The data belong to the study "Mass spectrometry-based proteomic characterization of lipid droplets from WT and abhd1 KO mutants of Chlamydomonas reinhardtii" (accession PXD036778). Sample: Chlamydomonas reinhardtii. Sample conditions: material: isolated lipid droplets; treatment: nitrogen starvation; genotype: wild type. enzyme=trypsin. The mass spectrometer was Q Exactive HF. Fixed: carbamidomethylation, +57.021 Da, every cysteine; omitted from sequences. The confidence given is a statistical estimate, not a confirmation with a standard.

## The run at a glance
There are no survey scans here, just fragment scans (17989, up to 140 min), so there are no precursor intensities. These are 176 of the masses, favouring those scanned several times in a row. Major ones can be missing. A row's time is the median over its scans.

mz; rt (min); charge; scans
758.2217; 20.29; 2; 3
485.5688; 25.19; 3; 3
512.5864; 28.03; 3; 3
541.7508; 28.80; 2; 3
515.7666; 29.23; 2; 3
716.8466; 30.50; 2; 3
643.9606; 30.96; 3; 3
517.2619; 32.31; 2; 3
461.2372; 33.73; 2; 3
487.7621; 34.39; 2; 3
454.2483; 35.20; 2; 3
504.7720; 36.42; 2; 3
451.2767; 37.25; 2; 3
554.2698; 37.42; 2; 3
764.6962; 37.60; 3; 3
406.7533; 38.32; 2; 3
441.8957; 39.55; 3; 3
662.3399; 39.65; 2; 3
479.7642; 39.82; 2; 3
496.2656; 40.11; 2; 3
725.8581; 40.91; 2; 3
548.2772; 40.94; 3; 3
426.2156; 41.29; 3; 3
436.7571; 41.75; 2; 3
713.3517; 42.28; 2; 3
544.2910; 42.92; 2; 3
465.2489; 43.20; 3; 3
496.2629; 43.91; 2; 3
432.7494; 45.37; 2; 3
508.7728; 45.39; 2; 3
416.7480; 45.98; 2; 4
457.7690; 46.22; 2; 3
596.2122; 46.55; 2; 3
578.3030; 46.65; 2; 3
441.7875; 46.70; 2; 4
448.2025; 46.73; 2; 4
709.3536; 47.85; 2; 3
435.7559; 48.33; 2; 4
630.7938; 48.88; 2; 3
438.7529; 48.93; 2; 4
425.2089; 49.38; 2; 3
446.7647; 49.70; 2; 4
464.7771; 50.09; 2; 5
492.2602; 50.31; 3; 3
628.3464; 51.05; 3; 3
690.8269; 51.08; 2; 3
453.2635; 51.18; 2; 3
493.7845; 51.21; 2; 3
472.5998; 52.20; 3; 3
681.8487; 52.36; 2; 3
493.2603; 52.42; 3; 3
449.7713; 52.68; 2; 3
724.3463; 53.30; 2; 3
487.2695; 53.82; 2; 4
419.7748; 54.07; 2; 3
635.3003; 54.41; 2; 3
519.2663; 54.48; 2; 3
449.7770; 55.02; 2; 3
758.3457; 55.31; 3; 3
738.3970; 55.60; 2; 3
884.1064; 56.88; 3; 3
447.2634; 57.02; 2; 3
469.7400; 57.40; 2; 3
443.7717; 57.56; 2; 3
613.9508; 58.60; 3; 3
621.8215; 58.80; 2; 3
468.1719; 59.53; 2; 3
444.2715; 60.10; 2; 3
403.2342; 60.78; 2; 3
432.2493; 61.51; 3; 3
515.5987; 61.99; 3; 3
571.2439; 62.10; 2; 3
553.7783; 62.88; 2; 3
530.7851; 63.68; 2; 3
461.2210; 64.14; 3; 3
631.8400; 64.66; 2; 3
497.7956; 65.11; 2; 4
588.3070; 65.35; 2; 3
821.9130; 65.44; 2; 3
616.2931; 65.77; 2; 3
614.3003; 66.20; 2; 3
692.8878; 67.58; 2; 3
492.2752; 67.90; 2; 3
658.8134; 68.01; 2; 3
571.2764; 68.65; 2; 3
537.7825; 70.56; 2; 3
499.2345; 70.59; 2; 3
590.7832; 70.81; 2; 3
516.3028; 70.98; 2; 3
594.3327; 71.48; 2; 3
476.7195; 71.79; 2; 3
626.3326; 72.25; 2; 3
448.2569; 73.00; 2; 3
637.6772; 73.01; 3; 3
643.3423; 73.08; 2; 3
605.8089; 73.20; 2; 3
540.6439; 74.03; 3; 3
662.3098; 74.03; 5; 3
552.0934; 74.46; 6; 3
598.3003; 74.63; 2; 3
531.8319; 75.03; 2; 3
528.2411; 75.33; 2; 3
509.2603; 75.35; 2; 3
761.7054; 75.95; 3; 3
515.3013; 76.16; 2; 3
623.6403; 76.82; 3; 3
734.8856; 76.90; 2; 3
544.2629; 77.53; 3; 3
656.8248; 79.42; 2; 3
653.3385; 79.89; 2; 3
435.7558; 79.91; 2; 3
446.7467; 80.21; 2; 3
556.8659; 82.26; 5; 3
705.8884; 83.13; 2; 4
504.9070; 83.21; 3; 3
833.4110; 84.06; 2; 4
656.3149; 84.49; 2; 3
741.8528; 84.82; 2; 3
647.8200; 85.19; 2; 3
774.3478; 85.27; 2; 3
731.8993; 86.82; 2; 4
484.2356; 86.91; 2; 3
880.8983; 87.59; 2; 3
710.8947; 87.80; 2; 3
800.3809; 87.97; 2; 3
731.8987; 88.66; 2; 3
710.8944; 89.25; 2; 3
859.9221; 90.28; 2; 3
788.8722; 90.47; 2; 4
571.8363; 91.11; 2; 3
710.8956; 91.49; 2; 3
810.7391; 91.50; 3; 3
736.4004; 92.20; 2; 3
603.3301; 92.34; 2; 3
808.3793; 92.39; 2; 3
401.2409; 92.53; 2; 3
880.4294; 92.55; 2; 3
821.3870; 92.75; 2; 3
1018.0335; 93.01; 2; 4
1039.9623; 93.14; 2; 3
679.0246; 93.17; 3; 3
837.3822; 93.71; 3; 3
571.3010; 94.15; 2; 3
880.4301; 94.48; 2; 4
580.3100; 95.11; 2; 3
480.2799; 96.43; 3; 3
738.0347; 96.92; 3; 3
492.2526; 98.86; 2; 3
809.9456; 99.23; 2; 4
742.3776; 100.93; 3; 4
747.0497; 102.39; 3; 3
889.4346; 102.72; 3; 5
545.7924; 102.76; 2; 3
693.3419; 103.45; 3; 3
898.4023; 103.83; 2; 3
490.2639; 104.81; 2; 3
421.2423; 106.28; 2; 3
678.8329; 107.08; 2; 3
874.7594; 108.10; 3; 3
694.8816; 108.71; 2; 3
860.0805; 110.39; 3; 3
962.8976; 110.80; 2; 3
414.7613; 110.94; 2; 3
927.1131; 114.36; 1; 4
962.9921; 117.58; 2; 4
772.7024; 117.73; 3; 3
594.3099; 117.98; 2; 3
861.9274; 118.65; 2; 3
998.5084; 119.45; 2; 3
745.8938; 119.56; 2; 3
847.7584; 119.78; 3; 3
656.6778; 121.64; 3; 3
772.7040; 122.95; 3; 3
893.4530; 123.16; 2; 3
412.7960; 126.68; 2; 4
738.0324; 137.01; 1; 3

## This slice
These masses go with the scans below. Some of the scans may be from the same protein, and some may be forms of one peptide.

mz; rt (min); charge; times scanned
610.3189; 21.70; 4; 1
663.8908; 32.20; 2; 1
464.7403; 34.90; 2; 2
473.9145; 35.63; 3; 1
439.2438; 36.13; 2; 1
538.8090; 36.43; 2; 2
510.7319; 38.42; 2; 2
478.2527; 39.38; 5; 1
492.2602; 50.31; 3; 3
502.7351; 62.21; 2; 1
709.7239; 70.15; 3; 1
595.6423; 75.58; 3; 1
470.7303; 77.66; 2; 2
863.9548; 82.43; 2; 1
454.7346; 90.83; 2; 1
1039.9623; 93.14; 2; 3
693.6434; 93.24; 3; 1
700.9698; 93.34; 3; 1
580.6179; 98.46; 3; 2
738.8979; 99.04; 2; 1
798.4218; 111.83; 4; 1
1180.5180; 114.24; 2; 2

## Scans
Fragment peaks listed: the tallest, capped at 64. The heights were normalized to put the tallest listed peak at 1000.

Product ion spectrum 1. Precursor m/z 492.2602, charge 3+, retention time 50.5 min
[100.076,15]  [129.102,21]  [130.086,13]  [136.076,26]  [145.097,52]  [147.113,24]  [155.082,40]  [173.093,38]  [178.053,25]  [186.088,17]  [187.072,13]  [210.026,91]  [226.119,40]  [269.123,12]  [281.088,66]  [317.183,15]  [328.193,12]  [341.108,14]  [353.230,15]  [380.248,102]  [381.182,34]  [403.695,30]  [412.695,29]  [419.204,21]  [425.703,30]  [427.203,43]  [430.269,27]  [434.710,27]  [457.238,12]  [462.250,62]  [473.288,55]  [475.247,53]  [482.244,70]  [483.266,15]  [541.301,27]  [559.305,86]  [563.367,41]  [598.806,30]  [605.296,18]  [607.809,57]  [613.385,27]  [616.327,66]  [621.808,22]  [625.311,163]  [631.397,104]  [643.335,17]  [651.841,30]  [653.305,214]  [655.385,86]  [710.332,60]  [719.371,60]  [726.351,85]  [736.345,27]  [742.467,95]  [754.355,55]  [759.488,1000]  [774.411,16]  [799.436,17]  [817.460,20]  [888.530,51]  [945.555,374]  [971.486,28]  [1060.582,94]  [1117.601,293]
First choice: ATANGDGEPVRFLK (confidence 0.99)
Protein: Glycoside hydrolase (CHLRE_03g171050v5, A0A2K3DX29)
Peak assignments: y1 at 147.113; y4 at 563.367; y6 at 759.488; y6++ at 380.248; y7 at 888.530; y8 at 945.555; y9 at 1060.582; y10 at 1117.601; y10++ at 559.305; y11++ at 616.327; y12++ at 651.841; b2 at 173.093; y1-H2O at 129.102; y1-NH3 at 130.086; y6-NH3 at 742.467; y11-NH3++ at 607.809; y12-NH3++ at 643.335; b2-H2O at 155.082; b3-H2O at 226.119; a2 at 145.097; AN internal at 186.088; GE internal at 187.072; PVR internal at 353.230; PVRFL internal at 613.385

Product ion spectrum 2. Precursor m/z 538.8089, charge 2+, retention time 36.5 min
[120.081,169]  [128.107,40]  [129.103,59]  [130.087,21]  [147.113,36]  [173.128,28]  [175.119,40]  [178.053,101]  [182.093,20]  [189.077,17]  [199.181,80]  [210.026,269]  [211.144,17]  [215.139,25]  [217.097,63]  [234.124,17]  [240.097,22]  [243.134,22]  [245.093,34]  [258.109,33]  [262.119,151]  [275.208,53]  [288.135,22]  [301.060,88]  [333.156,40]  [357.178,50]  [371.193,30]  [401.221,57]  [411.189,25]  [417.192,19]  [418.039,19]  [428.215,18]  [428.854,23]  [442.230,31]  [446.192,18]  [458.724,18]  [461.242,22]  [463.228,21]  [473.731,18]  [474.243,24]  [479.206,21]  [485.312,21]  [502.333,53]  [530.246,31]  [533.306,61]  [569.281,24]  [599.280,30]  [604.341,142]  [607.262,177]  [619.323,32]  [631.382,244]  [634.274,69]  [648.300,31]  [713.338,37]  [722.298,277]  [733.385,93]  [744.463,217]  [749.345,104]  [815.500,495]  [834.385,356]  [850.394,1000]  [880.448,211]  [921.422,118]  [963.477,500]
First choice: FNALEQVKK (confidence 0.99)
Protein: Cytochrome b559 subunit alpha (psbE, P48268)
Peak assignments: y1 at 147.113; y2 at 275.208; y4 at 502.333; y5 at 631.382; y6 at 744.463; y7 at 815.500; b2 at 262.119; b3 at 333.156; y1-H2O at 129.103; y1-NH3 at 130.087; y4-NH3 at 485.312; b2-NH3 at 245.093; a2 at 234.124; EQV internal at 357.178; LEQ internal at 371.193; NALE internal at 428.215; ALEQ internal at 442.230; imm(F) at 120.081

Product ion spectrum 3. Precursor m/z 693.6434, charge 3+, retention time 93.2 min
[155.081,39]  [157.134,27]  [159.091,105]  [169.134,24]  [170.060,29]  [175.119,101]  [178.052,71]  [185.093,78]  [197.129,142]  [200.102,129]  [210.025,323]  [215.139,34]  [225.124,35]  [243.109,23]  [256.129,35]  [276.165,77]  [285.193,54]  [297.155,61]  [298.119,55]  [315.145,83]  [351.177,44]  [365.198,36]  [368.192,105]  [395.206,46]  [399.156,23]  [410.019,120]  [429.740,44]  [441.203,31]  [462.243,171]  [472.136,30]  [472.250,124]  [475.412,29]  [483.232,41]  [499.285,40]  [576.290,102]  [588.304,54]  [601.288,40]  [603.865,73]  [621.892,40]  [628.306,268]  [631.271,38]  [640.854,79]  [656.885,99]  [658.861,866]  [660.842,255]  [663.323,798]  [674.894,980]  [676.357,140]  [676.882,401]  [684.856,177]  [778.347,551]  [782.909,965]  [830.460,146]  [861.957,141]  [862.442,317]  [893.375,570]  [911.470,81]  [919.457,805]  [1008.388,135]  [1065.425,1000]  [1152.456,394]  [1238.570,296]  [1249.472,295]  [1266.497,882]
First choice: GAAISVWQNSGDDDSNWTR (confidence 0.99)
Protein: Glycoside hydrolase (CHLRE_03g171050v5, A0A2K3DX29)
Peak assignments: y1 at 175.119; y2 at 276.165; y3 at 462.243; y4 at 576.290; y5 at 663.323; y6 at 778.347; y7 at 893.375; y8 at 1008.388; y9 at 1065.425; y10 at 1152.456; y11 at 1266.497; b3 at 200.102; b6 at 499.285; y11-NH3 at 1249.472; imm(W) at 159.091

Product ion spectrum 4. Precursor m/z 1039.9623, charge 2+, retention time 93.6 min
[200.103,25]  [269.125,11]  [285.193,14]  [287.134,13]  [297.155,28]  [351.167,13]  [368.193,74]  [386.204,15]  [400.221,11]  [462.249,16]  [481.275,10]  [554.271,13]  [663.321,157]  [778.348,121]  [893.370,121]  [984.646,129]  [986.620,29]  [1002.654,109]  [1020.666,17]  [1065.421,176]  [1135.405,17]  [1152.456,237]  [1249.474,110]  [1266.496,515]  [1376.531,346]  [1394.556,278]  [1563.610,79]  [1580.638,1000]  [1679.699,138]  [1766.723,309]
The same neutral mass as scan 3, at another charge and at about the same time. Shared peaks include scan 3's b3, y3, y5, y6, y7, y9, y10 and y11.
First choice: GAAISVWQNSGDDDSNWTR (confidence 0.99)
Protein: Glycoside hydrolase (CHLRE_03g171050v5, A0A2K3DX29)
Peak assignments: y3 at 462.249; y5 at 663.321; y6 at 778.348; y7 at 893.370; y9 at 1065.421; y10 at 1152.456; y11 at 1266.496; y12 at 1394.556; y13 at 1580.638; y14 at 1679.699; y15 at 1766.723; b3 at 200.103; b5 at 400.221; y11-NH3 at 1249.474; y12-H2O at 1376.531; y13-NH3 at 1563.610; b6-H2O at 481.275

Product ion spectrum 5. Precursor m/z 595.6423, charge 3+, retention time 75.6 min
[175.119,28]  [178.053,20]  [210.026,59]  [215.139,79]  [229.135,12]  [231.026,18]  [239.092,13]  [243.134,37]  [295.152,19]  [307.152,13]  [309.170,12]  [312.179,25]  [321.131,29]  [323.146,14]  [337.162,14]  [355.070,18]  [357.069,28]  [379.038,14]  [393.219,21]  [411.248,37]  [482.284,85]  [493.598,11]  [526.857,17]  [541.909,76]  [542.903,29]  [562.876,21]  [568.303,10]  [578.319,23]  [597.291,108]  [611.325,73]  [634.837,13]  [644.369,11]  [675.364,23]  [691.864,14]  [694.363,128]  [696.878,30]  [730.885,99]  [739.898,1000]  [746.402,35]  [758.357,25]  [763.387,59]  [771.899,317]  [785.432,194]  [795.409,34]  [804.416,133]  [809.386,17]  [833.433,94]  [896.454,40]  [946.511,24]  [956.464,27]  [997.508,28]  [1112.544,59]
First choice: IEPLRGVFDM[+15.9949]EAVHR (confidence 0.99)
Protein: Glycoside hydrolase (CHLRE_03g171050v5, A0A2K3DX29)
Peak assignments: y1 at 175.119; y2 at 312.179; y3 at 411.248; y4 at 482.284; y5 at 611.325; y6 at 758.357; y13++ at 771.899; b2 at 243.134; y2-NH3 at 295.152; y6-CH4SO at 694.363; y7-CH4SO at 809.386; y8-CH4SO at 956.464; y10-CH4SO at 1112.544; y13-CH4SO++ at 739.898; y13-NH3++ at 763.387; a2 at 215.139

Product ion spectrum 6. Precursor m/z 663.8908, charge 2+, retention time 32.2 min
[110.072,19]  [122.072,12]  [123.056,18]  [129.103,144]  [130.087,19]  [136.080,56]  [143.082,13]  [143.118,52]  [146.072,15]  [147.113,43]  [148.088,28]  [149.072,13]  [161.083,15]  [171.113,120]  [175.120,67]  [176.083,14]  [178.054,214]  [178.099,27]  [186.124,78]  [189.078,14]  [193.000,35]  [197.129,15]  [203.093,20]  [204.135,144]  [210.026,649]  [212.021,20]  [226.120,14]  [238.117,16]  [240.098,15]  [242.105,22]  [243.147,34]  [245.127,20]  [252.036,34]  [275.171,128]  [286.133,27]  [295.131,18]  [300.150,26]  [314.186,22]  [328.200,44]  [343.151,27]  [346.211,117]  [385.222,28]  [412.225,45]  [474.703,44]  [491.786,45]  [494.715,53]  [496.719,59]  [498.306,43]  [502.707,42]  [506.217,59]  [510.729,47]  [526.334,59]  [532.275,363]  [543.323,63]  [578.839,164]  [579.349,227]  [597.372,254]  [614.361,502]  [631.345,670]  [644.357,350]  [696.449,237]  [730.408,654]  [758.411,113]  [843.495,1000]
First choice: VAAGGKLVVGEAAGK (confidence 0.99)
Protein: Glycoside hydrolase (CHLRE_03g171050v5, A0A2K3DX29)
Peak assignments: y1 at 147.113; y2 at 204.135; y3 at 275.171; y4 at 346.211; y6 at 532.275; y7 at 631.345; y8 at 730.408; y9 at 843.495; y12++ at 543.323; y13++ at 578.839; y14++ at 614.361; b2 at 171.113; b7 at 597.372; b8 at 696.449; y1-H2O at 129.103; y1-NH3 at 130.087; y2-H2O at 186.124; y4-H2O at 328.200; a2 at 143.118; AA internal at 143.082; GGK internal at 243.147; AGGK internal at 314.186

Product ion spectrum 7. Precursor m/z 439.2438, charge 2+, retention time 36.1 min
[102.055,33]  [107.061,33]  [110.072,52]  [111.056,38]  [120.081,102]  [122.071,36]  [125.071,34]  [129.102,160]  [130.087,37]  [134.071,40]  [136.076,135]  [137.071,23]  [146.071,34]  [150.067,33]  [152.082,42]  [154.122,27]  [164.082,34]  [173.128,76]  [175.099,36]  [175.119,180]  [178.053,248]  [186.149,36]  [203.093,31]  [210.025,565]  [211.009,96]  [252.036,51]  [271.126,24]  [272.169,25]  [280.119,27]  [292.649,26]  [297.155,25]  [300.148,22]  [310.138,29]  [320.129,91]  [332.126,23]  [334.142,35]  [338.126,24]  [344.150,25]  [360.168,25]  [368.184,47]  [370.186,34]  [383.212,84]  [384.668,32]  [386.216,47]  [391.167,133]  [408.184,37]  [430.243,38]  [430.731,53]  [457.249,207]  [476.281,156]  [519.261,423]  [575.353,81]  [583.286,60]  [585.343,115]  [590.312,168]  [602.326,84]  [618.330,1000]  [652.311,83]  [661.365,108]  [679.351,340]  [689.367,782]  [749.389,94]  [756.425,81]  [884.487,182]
First choice: KAVGM[+31.9898]VAIG (confidence 0.80)
Protein: Glycoside hydrolase (CHLRE_03g171050v5, A0A2K3DX29), if the peptide is right
Peak assignments: y8 at 749.389; b5 at 519.261; b6 at 618.330; b7 at 689.367; precursor-H2O++ at 430.243; precursor-NH3++ at 430.731; VGM[+31.9898] internal at 320.129; M[+31.9898]VA internal at 334.142; AVGM[+31.9898] internal at 391.167

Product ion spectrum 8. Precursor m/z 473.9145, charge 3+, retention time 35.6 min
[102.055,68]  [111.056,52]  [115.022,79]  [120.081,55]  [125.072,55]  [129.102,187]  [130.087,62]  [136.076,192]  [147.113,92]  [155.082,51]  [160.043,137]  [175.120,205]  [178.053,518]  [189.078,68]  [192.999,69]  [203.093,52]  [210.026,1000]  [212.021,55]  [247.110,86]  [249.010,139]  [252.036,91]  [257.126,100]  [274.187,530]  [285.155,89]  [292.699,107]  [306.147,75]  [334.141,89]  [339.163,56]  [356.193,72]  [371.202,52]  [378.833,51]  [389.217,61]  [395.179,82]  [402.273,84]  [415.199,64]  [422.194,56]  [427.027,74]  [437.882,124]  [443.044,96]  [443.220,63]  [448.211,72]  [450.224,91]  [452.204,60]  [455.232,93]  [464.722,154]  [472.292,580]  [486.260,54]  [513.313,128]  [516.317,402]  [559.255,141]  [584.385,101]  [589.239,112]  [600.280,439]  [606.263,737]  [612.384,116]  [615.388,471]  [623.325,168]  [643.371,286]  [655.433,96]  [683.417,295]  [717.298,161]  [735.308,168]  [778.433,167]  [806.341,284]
First choice: ATLRAVAEGCDVR isolated at M+2 (confidence 0.99)
Protein: Glycoside hydrolase (CHLRE_03g171050v5, A0A2K3DX29)
Peak assignments: y1 at 175.120; y2 at 274.187; y3 at 389.217; y5 at 606.263; y6 at 735.308; y7 at 806.341; y11++ at 623.325; b5 at 513.313; b6 at 612.384; b7 at 683.417; y3-H2O at 371.202; y5-NH3 at 589.239; y6-H2O at 717.298; b2-H2O at 155.082; a6 at 584.385; imm(E) at 102.055

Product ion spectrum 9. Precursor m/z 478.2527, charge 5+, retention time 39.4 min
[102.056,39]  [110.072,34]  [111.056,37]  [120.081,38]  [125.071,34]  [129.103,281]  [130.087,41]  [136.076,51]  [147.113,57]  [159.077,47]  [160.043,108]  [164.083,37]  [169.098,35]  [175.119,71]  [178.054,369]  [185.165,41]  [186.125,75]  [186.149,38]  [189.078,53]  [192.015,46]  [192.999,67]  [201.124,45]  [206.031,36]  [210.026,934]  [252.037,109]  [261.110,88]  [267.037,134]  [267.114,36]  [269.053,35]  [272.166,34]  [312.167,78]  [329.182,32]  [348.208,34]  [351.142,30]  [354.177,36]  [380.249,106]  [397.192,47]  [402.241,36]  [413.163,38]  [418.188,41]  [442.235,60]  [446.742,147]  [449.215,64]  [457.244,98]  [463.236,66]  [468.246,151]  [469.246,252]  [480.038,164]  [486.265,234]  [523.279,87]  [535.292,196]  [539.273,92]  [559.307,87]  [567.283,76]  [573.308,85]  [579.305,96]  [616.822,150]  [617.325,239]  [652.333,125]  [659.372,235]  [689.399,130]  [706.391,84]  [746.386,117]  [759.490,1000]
Relative to scan 1, the neutral mass is about 912.47 Da heavier. The peaks in common include scan 1's y1, y6, y6++ and y10++.
First choice: TGSGKPAANKATAN[+0.9840]GDGEPVRFLK (confidence 0.85)
Protein: Glycoside hydrolase (CHLRE_03g171050v5, A0A2K3DX29)
Peak assignments: y1 at 147.113; y6 at 759.490; y6++ at 380.249; y10++ at 559.307; y11++ at 616.822; y12++ at 652.333; y15+++ at 535.292; y16+++ at 573.308; b2 at 159.077; y1-H2O at 129.103; y1-NH3 at 130.087; PAAN internal at 354.177; imm(E) at 102.056; imm(F) at 120.081

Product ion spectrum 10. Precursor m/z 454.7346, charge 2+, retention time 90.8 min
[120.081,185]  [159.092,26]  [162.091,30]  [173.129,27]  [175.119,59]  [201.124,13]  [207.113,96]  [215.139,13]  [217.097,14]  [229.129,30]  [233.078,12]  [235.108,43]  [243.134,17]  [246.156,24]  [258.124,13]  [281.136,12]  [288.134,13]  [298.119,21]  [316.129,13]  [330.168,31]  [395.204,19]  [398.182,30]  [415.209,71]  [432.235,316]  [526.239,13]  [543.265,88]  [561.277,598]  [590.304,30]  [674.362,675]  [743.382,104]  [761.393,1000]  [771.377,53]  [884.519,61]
First choice: FSIEWAR (confidence 0.99)
Protein: Glycoside hydrolase (CHLRE_03g171050v5, A0A2K3DX29)
Peak assignments: y1 at 175.119; y2 at 246.156; y3 at 432.235; y4 at 561.277; y5 at 674.362; y6 at 761.393; b2 at 235.108; y2-NH3 at 229.129; y3-NH3 at 415.209; y4-H2O at 543.265; y6-H2O at 743.382; b2-H2O at 217.097; a2 at 207.113; SI-CO internal at 173.129; SI internal at 201.124; IE-CO internal at 215.139; IE internal at 243.134; WA internal at 258.124; EW-CO internal at 288.134; EW-H2O internal at 298.119; EW internal at 316.129; SIE internal at 330.168; imm(F) at 120.081; imm(W) at 159.092

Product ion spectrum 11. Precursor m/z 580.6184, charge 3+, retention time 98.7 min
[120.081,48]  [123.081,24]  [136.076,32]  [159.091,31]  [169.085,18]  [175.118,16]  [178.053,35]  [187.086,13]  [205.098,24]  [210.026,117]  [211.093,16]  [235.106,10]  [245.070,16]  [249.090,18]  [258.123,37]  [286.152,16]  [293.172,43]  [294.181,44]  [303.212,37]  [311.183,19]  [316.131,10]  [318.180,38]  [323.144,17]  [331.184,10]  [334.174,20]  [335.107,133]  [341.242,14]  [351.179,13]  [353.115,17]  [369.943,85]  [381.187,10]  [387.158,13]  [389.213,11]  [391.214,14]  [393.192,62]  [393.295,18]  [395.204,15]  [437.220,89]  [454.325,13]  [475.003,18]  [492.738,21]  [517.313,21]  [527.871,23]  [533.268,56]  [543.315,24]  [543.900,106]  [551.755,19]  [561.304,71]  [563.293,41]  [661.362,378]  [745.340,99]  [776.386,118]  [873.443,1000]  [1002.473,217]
First choice: FGLYAWEPDGSVDRK (confidence 0.99)
Protein: Glycoside hydrolase (CHLRE_03g171050v5, A0A2K3DX29)
Peak assignments: y2 at 303.212; y4 at 517.313; y6 at 661.362; y6++ at 331.184; y7 at 776.386; y8 at 873.443; y8++ at 437.220; y9 at 1002.473; b2 at 205.098; b3 at 318.180; y9-H2O++ at 492.738; b2-H2O at 187.086; YA internal at 235.106; AW internal at 258.123; GLY internal at 334.174; imm(F) at 120.081; imm(Y) at 136.076; imm(W) at 159.091

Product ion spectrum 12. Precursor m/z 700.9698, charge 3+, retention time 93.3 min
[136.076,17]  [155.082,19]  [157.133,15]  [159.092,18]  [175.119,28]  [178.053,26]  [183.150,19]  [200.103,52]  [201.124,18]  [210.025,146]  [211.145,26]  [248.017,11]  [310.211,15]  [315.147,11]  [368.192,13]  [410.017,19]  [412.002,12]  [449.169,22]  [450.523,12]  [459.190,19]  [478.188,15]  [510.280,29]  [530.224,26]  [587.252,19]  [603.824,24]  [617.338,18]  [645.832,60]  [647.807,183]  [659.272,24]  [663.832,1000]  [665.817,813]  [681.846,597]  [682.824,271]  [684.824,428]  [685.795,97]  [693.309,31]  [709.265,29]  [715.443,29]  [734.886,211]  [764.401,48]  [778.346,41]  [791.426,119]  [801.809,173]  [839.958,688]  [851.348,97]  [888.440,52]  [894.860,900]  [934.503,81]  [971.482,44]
First choice: GAAISVWQNSGDDDSNWTR with a sodium ion in place of a proton (+21.982 Da) (unlocalised) (confidence 0.40)
Protein: Glycoside hydrolase (CHLRE_03g171050v5, A0A2K3DX29), if the peptide is right
Peak assignments: y1 at 175.119; y6 at 778.346; y13++ at 801.809; y14++ at 851.348; y15++ at 894.860; b3 at 200.103; imm(W) at 159.092

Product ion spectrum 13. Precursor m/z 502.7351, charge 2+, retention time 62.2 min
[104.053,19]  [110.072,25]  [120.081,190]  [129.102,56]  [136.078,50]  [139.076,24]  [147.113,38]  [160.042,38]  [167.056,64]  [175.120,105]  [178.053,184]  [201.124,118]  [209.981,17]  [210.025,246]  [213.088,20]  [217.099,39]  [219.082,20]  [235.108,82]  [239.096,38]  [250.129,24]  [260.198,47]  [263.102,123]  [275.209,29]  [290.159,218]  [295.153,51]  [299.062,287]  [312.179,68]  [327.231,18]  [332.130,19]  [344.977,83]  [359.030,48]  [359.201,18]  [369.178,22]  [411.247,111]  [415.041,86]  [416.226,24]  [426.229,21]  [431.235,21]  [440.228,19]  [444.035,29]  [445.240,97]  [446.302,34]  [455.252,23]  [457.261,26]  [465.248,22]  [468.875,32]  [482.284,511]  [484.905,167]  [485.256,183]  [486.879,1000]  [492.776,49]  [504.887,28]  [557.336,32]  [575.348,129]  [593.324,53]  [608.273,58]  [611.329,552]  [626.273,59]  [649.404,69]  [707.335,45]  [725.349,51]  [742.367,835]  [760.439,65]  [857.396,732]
Against scan 5, the neutral mass is about 780.45 Da lighter. Recurring here: that scan's y1, y2, y3, y4 and y5.
First choice: FDMEAVHR (confidence 0.99)
Protein: Glycoside hydrolase (CHLRE_03g171050v5, A0A2K3DX29)
Peak assignments: y1 at 175.120; y2 at 312.179; y3 at 411.247; y4 at 482.284; y5 at 611.329; y6 at 742.367; y7 at 857.396; b2 at 263.102; y2-NH3 at 295.153; y6-NH3 at 725.349; a2 at 235.108; MEA internal at 332.130; imm(M) at 104.053; imm(H) at 110.072; imm(F) at 120.081

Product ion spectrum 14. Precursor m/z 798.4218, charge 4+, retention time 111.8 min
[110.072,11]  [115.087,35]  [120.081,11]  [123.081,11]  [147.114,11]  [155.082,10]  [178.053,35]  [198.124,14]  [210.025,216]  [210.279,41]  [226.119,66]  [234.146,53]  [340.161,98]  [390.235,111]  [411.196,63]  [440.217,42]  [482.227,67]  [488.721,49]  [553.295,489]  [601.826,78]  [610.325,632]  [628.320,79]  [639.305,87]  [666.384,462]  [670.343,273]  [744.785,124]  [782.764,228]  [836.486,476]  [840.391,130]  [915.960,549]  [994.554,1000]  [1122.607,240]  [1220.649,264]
First choice: AAPGGQAAQVGLVSHHITFEPQGTGILYGVSK (confidence 0.90)
Protein: Glycoside hydrolase (CHLRE_03g171050v5, A0A2K3DX29)
Peak assignments: y1 at 147.114; y2 at 234.146; y4 at 390.235; y5 at 553.295; y6 at 666.384; y8 at 836.486; y10 at 994.554; y11 at 1122.607; b6 at 482.227; y12-NH3++ at 601.826; a2 at 115.087; PG internal at 155.082; PQ-CO internal at 198.124; PQ internal at 226.119; PGGQ internal at 340.161; PGGQA internal at 411.196; imm(H) at 110.072; imm(F) at 120.081

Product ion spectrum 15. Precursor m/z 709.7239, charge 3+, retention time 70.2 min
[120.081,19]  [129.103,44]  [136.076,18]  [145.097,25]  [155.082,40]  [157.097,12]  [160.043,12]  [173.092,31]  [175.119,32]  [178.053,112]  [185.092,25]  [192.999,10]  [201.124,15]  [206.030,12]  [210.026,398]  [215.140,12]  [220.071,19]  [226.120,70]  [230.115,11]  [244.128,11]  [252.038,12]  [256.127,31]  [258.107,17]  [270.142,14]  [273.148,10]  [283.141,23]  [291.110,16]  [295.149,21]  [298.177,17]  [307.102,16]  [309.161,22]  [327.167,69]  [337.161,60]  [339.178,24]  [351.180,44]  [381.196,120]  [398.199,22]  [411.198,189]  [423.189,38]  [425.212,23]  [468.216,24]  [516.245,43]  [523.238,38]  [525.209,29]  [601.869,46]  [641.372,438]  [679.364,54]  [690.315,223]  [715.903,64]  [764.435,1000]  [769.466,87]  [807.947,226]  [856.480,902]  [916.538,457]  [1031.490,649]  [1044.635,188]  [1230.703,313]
First choice: ATATAPSPSLADKFKPNAIAR (confidence 0.99)
Protein: Protochlorophyllide reductase, chloroplastic (PORA, Q39617)
Peak assignments: y1 at 175.119; y6 at 641.372; y7 at 769.466; y8 at 916.538; y9 at 1044.635; y11 at 1230.703; y13++ at 715.903; y14++ at 764.435; y15++ at 807.947; y16++ at 856.480; b2 at 173.092; b3 at 244.128; b2-H2O at 155.082; b3-H2O at 226.120; b4-H2O at 327.167; b5-H2O at 398.199; a2 at 145.097; PS-CO internal at 157.097; PS internal at 185.092; SL internal at 201.124; APS internal at 256.127; PNA internal at 283.141; PSL internal at 298.177; imm(F) at 120.081

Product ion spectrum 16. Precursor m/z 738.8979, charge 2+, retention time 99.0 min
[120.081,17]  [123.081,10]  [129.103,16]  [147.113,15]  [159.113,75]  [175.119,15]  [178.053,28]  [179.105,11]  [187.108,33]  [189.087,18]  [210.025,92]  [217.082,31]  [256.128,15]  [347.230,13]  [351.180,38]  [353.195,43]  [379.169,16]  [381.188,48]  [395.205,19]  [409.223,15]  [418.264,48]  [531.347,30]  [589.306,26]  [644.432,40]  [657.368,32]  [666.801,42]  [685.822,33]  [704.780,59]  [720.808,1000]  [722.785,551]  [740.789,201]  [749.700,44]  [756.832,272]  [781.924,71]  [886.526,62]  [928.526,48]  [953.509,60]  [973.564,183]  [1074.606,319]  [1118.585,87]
First choice: SVSETSGANLLASLK (confidence 0.99)
Protein: Uncharacterized protein (CHLRE_02g079800v5, A0A2K3E0I6)
Peak assignments: y1 at 147.113; y3 at 347.230; y4 at 418.264; y5 at 531.347; y6 at 644.432; y9 at 886.526; y10 at 973.564; y11 at 1074.606; b2 at 187.108; y1-H2O at 129.103; b3-H2O at 256.128; a2 at 159.113

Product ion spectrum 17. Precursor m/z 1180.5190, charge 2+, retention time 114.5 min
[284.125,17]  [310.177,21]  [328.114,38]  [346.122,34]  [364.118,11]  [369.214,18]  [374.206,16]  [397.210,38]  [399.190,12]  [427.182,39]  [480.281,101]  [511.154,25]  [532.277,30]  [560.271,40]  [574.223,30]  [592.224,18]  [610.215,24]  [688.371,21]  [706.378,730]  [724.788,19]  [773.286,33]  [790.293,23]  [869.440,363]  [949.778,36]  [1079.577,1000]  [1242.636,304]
First choice: ESEVM[+15.9949]TDM[+15.9949]YYPIYPEGLYK (confidence 0.90)
Protein: Glycoside hydrolase (CHLRE_03g171050v5, A0A2K3DX29)
Peak assignments: y2 at 310.177; y4 at 480.281; y6 at 706.378; y7 at 869.440; y9 at 1079.577; y10 at 1242.636; b3 at 346.122; b5 at 592.224; y6-H2O at 688.371; b3-H2O at 328.114; b4-H2O at 427.182; b5-H2O at 574.223; b7-H2O at 790.293; PEG internal at 284.125; M[+15.9949]TD internal at 364.118; YPI internal at 374.206; PEGL internal at 397.210; M[+15.9949]TDM[+15.9949] internal at 511.154; PEGLY internal at 560.271

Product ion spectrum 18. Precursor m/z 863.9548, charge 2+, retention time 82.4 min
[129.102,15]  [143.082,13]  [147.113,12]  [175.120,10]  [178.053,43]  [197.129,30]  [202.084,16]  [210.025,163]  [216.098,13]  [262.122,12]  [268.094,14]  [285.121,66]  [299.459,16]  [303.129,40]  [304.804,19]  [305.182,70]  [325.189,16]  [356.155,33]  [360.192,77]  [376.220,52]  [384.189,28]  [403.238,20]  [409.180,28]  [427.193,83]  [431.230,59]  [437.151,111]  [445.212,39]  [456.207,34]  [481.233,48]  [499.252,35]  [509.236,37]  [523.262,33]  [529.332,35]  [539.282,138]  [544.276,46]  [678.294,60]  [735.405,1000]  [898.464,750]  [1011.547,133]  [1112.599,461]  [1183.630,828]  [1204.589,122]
First choice: AASNTVATIYPVYASAK (confidence 0.99)
Protein: HVA22-like protein (CHLRE_17g696850v5, A0A2K3CNN3)
Peak assignments: y1 at 147.113; y3 at 305.182; y4 at 376.220; y5 at 539.282; y7 at 735.405; y8 at 898.464; y9 at 1011.547; y10 at 1112.599; y11 at 1183.630; b2 at 143.082; b6 at 544.276; y1-H2O at 129.102; b5-H2O at 427.193; PV internal at 197.129; SN internal at 202.084; NT internal at 216.098; SNT-H2O internal at 285.121; SNT internal at 303.129; YPV internal at 360.192; PVYA internal at 431.230

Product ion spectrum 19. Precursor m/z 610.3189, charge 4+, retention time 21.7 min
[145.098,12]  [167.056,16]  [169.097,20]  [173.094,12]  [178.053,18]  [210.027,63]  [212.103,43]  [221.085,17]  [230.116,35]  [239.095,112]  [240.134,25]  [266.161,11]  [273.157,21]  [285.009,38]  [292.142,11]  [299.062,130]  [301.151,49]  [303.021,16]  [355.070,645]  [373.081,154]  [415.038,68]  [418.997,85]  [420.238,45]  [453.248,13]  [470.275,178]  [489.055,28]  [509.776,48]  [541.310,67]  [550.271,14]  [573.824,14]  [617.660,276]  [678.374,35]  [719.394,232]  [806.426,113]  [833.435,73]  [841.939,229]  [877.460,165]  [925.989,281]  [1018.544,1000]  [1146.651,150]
First choice: ATGAVSTPAASSPGHKPAATHAPPTR (confidence 0.99)
Protein: Ubiquinol oxidase (AOX1, O65000)
Peak assignments: y4 at 470.275; y5 at 541.310; y6 at 678.374; y10 at 1018.544; y10++ at 509.776; y11 at 1146.651; y11++ at 573.824; y14++ at 719.394; y16++ at 806.426; y17++ at 841.939; y18++ at 877.460; y19++ at 925.989; y19+++ at 617.660; b2 at 173.094; b3 at 230.116; b4 at 301.151; y4-NH3 at 453.248; y8-NH3 at 833.435; b3-H2O at 212.103; a2 at 145.098; a4 at 273.157; PA internal at 169.097; PAA internal at 240.134; HK internal at 266.161; PGH internal at 292.142; PGHK internal at 420.238

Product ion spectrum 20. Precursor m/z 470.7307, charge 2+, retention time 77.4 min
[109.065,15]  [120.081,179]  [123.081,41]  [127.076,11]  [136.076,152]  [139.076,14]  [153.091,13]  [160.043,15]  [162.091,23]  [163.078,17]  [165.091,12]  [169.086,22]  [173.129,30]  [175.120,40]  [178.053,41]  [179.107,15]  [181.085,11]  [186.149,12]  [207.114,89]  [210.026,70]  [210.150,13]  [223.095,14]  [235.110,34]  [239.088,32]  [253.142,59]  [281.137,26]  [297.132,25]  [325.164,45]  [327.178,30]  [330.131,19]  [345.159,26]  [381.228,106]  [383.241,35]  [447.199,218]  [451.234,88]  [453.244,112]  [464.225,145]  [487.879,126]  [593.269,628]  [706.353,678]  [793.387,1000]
Relative to scan 10, this peptide measures about 31.99 Da heavier. The peaks in common include that scan's b2 and y1. Shifted by that mass: that scan's y3 to 464.225, y4 to 593.269, y5 to 706.353, y6 to 793.387.
First choice: FSIEW[+31.9898]AR (confidence 0.85)
Protein: Glycoside hydrolase (CHLRE_03g171050v5, A0A2K3DX29)
Peak assignments: y1 at 175.120; y3 at 464.225; y4 at 593.269; y5 at 706.353; y6 at 793.387; b2 at 235.110; y3-NH3 at 447.199; a2 at 207.114; imm(F) at 120.081

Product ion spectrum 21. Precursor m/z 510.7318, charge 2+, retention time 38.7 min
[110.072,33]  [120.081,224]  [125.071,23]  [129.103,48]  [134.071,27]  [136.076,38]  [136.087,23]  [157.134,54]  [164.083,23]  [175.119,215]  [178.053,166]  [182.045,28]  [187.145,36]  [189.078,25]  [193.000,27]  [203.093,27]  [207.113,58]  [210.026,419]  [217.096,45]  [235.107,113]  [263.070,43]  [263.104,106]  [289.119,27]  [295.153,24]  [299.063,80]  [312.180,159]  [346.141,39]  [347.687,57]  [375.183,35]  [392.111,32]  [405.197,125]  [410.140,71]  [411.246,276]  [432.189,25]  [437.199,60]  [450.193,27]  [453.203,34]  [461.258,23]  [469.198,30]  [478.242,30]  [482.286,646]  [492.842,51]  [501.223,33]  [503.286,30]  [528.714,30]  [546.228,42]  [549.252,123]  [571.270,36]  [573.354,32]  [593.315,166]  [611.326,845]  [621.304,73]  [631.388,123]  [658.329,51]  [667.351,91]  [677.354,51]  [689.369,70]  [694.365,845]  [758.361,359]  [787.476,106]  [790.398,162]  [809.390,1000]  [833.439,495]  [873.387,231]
Against scan 13, this peptide measures about 15.99 Da heavier. Recurring here: scan 13's b2, y1, y2, y3, y4 and y5. Moved by the same mass: that scan's y6 to 758.361, y7 to 873.387.
First choice: FDM[+15.9949]EAVHR (confidence 0.99)
Protein: Glycoside hydrolase (CHLRE_03g171050v5, A0A2K3DX29)
Peak assignments: y1 at 175.119; y2 at 312.180; y3 at 411.246; y4 at 482.286; y5 at 611.326; y6 at 758.361; y7 at 873.387; y7++ at 437.199; b2 at 263.104; b3 at 410.140; y2-NH3 at 295.153; y5-H2O at 593.315; y6-CH4SO at 694.365; y7-CH4SO at 809.390; y7-CH4SO++ at 405.197; b3-CH4SO at 346.141; a2 at 235.107; DM[+15.9949] internal at 263.070; DM[+15.9949]E internal at 392.111; imm(H) at 110.072; imm(F) at 120.081

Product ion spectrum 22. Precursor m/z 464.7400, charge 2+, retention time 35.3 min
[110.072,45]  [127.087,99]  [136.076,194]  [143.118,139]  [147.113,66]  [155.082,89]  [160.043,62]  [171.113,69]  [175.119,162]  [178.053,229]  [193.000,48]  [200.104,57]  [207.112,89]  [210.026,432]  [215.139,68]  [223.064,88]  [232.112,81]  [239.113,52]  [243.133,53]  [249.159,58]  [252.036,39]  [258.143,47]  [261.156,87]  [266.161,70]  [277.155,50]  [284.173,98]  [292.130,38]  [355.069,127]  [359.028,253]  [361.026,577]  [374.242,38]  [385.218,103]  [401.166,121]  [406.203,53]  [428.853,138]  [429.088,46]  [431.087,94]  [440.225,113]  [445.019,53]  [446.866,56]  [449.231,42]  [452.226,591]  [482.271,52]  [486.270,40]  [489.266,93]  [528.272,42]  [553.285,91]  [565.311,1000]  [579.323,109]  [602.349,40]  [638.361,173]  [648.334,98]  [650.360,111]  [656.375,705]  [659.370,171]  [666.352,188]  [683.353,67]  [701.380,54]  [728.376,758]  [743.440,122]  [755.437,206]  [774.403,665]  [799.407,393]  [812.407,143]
First choice: GAAYLYNR isolated at M+1 (confidence 0.99)
Protein: HVA22-like protein (CHLRE_17g696850v5, A0A2K3CNN3)
Peak assignments: y1 at 175.119; y3 at 452.226; y4 at 565.311; y5 at 728.376; y6 at 799.407; b3 at 200.104; imm(Y) at 136.076

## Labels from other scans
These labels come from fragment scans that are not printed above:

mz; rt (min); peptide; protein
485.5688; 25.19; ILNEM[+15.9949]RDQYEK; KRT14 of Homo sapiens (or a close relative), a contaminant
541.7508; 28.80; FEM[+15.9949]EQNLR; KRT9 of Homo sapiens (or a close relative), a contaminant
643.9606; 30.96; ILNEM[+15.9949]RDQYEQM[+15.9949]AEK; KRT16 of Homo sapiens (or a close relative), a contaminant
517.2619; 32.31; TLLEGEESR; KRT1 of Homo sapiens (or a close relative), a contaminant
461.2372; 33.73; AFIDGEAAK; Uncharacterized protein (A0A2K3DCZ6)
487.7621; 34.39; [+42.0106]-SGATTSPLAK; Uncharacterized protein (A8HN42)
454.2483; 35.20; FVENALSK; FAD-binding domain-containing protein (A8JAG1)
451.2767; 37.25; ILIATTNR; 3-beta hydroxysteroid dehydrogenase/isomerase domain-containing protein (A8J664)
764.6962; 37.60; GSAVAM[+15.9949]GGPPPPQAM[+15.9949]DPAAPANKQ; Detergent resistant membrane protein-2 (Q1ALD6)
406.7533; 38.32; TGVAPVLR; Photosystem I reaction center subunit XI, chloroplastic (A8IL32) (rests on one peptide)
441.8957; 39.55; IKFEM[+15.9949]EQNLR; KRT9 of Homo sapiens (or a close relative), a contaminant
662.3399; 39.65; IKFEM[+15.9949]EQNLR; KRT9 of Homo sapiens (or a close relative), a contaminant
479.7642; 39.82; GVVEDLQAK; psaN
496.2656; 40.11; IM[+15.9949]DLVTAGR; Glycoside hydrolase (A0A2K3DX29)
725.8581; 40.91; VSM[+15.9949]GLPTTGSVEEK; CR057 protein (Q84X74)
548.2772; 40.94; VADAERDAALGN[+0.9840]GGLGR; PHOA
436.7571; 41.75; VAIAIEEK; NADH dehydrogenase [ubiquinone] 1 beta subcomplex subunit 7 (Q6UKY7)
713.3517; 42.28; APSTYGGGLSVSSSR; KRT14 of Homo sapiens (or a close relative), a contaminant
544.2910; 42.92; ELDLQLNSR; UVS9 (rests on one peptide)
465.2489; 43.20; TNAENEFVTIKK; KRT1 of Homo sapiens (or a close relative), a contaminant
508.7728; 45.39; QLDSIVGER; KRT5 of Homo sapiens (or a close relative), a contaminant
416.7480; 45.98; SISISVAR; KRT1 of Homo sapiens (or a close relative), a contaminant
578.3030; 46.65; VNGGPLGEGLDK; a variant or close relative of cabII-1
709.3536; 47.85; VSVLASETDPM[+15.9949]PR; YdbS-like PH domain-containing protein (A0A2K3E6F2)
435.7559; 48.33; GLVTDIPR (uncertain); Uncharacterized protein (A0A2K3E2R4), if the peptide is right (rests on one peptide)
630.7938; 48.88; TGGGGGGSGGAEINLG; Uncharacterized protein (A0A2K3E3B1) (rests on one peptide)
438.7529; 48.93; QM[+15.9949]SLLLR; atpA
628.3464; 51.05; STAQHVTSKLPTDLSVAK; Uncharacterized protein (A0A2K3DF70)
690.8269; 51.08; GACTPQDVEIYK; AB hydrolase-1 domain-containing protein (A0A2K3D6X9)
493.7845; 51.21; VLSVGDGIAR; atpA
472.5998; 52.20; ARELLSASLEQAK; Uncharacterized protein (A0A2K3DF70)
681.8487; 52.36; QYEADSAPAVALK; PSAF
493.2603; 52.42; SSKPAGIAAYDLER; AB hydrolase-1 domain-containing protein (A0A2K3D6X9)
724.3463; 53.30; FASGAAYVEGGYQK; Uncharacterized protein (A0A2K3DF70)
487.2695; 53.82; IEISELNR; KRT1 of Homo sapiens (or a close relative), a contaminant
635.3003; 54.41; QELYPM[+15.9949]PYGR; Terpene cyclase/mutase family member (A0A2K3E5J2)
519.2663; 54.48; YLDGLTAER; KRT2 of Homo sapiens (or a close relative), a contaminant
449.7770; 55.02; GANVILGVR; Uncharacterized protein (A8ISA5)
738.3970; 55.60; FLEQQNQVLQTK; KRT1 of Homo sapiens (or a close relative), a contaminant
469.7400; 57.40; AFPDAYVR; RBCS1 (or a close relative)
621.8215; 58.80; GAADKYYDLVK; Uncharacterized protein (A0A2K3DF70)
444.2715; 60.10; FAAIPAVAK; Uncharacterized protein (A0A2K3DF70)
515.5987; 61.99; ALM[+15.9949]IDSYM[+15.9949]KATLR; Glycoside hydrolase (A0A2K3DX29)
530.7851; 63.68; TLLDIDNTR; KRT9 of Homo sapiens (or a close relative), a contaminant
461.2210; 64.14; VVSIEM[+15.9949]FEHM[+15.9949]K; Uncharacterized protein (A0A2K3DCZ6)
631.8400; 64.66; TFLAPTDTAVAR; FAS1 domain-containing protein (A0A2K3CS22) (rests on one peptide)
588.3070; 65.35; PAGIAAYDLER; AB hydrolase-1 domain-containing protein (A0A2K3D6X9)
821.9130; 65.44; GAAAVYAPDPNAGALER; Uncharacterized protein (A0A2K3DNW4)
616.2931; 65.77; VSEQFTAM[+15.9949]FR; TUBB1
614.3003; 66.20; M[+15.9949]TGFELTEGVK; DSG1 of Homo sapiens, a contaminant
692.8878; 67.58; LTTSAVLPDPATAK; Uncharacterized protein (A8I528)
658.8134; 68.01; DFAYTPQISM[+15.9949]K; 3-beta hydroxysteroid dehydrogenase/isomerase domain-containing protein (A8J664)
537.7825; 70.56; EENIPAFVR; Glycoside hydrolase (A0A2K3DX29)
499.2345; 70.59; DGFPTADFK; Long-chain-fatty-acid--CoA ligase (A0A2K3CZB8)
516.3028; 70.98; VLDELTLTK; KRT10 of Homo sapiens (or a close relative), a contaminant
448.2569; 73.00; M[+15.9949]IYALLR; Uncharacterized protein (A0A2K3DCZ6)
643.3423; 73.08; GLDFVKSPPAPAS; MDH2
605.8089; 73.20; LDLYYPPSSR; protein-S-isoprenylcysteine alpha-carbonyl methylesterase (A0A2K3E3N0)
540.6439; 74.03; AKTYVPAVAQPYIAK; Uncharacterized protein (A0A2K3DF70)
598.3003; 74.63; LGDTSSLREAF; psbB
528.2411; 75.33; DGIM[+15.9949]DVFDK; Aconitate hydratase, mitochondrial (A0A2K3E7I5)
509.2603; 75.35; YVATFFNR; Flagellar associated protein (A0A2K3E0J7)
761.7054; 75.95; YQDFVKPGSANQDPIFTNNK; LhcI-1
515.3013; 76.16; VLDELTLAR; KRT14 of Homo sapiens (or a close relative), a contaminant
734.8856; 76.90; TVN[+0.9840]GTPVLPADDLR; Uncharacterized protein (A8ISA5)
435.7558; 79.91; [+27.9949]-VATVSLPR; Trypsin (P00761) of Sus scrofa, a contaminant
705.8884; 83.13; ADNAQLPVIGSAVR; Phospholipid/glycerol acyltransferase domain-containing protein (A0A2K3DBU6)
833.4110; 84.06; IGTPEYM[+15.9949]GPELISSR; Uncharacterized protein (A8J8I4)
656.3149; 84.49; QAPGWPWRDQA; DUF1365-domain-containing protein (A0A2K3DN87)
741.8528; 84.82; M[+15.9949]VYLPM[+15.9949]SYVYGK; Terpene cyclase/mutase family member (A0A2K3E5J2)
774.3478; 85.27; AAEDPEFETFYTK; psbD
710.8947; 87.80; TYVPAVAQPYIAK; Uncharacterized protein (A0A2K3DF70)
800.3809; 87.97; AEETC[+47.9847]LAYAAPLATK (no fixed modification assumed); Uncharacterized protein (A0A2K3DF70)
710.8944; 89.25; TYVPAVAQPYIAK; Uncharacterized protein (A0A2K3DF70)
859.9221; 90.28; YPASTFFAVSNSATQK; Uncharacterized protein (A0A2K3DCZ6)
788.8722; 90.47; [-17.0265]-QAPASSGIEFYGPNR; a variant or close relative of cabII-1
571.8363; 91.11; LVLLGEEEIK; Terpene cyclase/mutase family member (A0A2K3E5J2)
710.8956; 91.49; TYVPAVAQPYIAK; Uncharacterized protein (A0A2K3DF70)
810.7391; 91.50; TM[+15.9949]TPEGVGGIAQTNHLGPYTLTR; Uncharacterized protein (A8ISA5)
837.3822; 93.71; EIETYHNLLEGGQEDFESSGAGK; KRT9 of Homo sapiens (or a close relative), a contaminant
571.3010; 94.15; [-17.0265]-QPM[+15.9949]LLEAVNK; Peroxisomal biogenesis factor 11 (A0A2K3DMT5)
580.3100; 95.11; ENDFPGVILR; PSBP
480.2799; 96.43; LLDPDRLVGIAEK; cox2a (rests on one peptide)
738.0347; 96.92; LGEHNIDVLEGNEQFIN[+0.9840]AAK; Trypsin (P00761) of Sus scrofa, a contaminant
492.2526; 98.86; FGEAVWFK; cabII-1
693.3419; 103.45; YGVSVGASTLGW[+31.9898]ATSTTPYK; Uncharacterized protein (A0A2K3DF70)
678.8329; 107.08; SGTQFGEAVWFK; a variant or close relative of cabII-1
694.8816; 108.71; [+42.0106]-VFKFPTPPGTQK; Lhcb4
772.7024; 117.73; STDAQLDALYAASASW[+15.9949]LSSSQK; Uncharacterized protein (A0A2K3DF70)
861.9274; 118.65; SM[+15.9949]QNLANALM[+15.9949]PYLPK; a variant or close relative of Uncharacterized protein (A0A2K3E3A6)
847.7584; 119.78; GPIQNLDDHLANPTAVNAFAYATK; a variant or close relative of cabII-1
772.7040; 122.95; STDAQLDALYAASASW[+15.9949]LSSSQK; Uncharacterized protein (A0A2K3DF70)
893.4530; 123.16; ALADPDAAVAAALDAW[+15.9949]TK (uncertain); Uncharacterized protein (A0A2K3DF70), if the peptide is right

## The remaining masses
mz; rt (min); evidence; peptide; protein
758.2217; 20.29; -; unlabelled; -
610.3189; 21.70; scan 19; ATGAVSTPAASSPGHKPAATHAPPTR; AOX1
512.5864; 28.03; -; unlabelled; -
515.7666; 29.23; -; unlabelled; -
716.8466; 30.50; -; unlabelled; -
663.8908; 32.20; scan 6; VAAGGKLVVGEAAGK; Glycoside hydrolase (A0A2K3DX29)
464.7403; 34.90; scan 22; GAAYLYNR isolated at M+1; HVA22-like protein (A0A2K3CNN3)
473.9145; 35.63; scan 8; ATLRAVAEGCDVR isolated at M+2; Glycoside hydrolase (A0A2K3DX29)
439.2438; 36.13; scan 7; KAVGM[+31.9898]VAIG (uncertain); Glycoside hydrolase (A0A2K3DX29), if the peptide is right
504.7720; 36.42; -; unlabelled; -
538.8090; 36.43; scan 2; FNALEQVKK; psbE
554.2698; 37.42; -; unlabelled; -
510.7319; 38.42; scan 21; FDM[+15.9949]EAVHR; Glycoside hydrolase (A0A2K3DX29)
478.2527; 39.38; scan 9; TGSGKPAANKATAN[+0.9840]GDGEPVRFLK; Glycoside hydrolase (A0A2K3DX29)
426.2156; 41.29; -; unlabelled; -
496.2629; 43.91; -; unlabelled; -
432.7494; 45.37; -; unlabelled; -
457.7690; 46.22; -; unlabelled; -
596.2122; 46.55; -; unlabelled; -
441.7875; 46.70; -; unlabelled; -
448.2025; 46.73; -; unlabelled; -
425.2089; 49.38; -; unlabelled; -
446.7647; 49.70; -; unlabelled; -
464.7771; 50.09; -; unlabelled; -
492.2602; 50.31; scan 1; ATANGDGEPVRFLK; Glycoside hydrolase (A0A2K3DX29)
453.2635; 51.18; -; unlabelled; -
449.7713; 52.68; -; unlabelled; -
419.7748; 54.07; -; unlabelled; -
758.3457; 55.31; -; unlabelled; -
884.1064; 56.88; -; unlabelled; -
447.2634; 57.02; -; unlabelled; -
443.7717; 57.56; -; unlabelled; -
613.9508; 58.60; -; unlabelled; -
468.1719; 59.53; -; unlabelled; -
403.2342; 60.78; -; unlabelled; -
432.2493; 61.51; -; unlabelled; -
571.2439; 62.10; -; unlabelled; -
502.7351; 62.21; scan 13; FDMEAVHR; Glycoside hydrolase (A0A2K3DX29)
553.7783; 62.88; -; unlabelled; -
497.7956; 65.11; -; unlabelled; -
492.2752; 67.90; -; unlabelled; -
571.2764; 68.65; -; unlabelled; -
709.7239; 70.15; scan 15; ATATAPSPSLADKFKPNAIAR; PORA
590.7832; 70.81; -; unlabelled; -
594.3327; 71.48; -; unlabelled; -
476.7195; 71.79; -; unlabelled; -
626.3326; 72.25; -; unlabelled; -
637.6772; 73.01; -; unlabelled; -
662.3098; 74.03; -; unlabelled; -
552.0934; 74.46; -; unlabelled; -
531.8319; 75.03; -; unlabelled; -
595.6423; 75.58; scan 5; IEPLRGVFDM[+15.9949]EAVHR; Glycoside hydrolase (A0A2K3DX29)
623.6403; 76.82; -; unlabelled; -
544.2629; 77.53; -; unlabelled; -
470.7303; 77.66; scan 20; FSIEW[+31.9898]AR; Glycoside hydrolase (A0A2K3DX29)
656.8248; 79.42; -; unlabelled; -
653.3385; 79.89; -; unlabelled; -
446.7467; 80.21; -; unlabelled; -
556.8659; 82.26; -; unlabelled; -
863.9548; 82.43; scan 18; AASNTVATIYPVYASAK; HVA22-like protein (A0A2K3CNN3)
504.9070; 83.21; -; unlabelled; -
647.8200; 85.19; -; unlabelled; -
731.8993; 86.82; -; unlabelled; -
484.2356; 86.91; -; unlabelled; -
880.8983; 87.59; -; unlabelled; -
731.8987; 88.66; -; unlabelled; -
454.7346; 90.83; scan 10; FSIEWAR; Glycoside hydrolase (A0A2K3DX29)
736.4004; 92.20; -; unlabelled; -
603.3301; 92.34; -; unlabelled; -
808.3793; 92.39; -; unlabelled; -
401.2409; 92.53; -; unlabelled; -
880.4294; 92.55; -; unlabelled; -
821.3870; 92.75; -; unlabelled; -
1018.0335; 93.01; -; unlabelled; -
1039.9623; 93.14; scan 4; GAAISVWQNSGDDDSNWTR; Glycoside hydrolase (A0A2K3DX29)
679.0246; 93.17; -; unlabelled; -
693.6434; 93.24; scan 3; GAAISVWQNSGDDDSNWTR; Glycoside hydrolase (A0A2K3DX29)
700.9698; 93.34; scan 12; GAAISVWQNSGDDDSNWTR plus a sodium ion in place of a proton (+21.982 Da), site not determined (only a guess); Glycoside hydrolase (A0A2K3DX29), if the peptide is right
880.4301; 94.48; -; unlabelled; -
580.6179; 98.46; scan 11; FGLYAWEPDGSVDRK; Glycoside hydrolase (A0A2K3DX29)
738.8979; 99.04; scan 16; SVSETSGANLLASLK; Uncharacterized protein (A0A2K3E0I6)
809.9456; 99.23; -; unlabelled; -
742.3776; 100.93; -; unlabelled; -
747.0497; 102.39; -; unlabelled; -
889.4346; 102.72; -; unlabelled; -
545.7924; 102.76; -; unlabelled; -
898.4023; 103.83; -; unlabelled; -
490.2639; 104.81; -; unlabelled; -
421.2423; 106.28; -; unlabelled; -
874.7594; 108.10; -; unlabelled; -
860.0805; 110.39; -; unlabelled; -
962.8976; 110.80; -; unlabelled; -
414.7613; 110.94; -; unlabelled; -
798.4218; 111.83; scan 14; AAPGGQAAQVGLVSHHITFEPQGTGILYGVSK; Glycoside hydrolase (A0A2K3DX29)
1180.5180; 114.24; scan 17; ESEVM[+15.9949]TDM[+15.9949]YYPIYPEGLYK; Glycoside hydrolase (A0A2K3DX29)
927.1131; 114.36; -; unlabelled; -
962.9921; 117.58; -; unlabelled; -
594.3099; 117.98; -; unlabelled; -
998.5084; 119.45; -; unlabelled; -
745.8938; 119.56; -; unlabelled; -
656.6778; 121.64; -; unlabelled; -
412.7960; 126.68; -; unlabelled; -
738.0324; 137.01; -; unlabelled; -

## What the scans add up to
- Scans 1, 3, 4, 5, 6, 8, 9, 10, 11, 13, 14, 17, 20 and 21: 11 peptides of Glycoside hydrolase (CHLRE_03g171050v5, A0A2K3DX29). These scans cover residues 2-44, 93-114, 225-256, 325-343, 380-392, 413-427 and 478-492 of its 508 residues. Scans 7 and 12 may belong here too.
- Scans 18 and 22: 2 peptides of HVA22-like protein (CHLRE_17g696850v5, A0A2K3CNN3). These scans cover residues 67-83 and 141-148 of its 222 residues.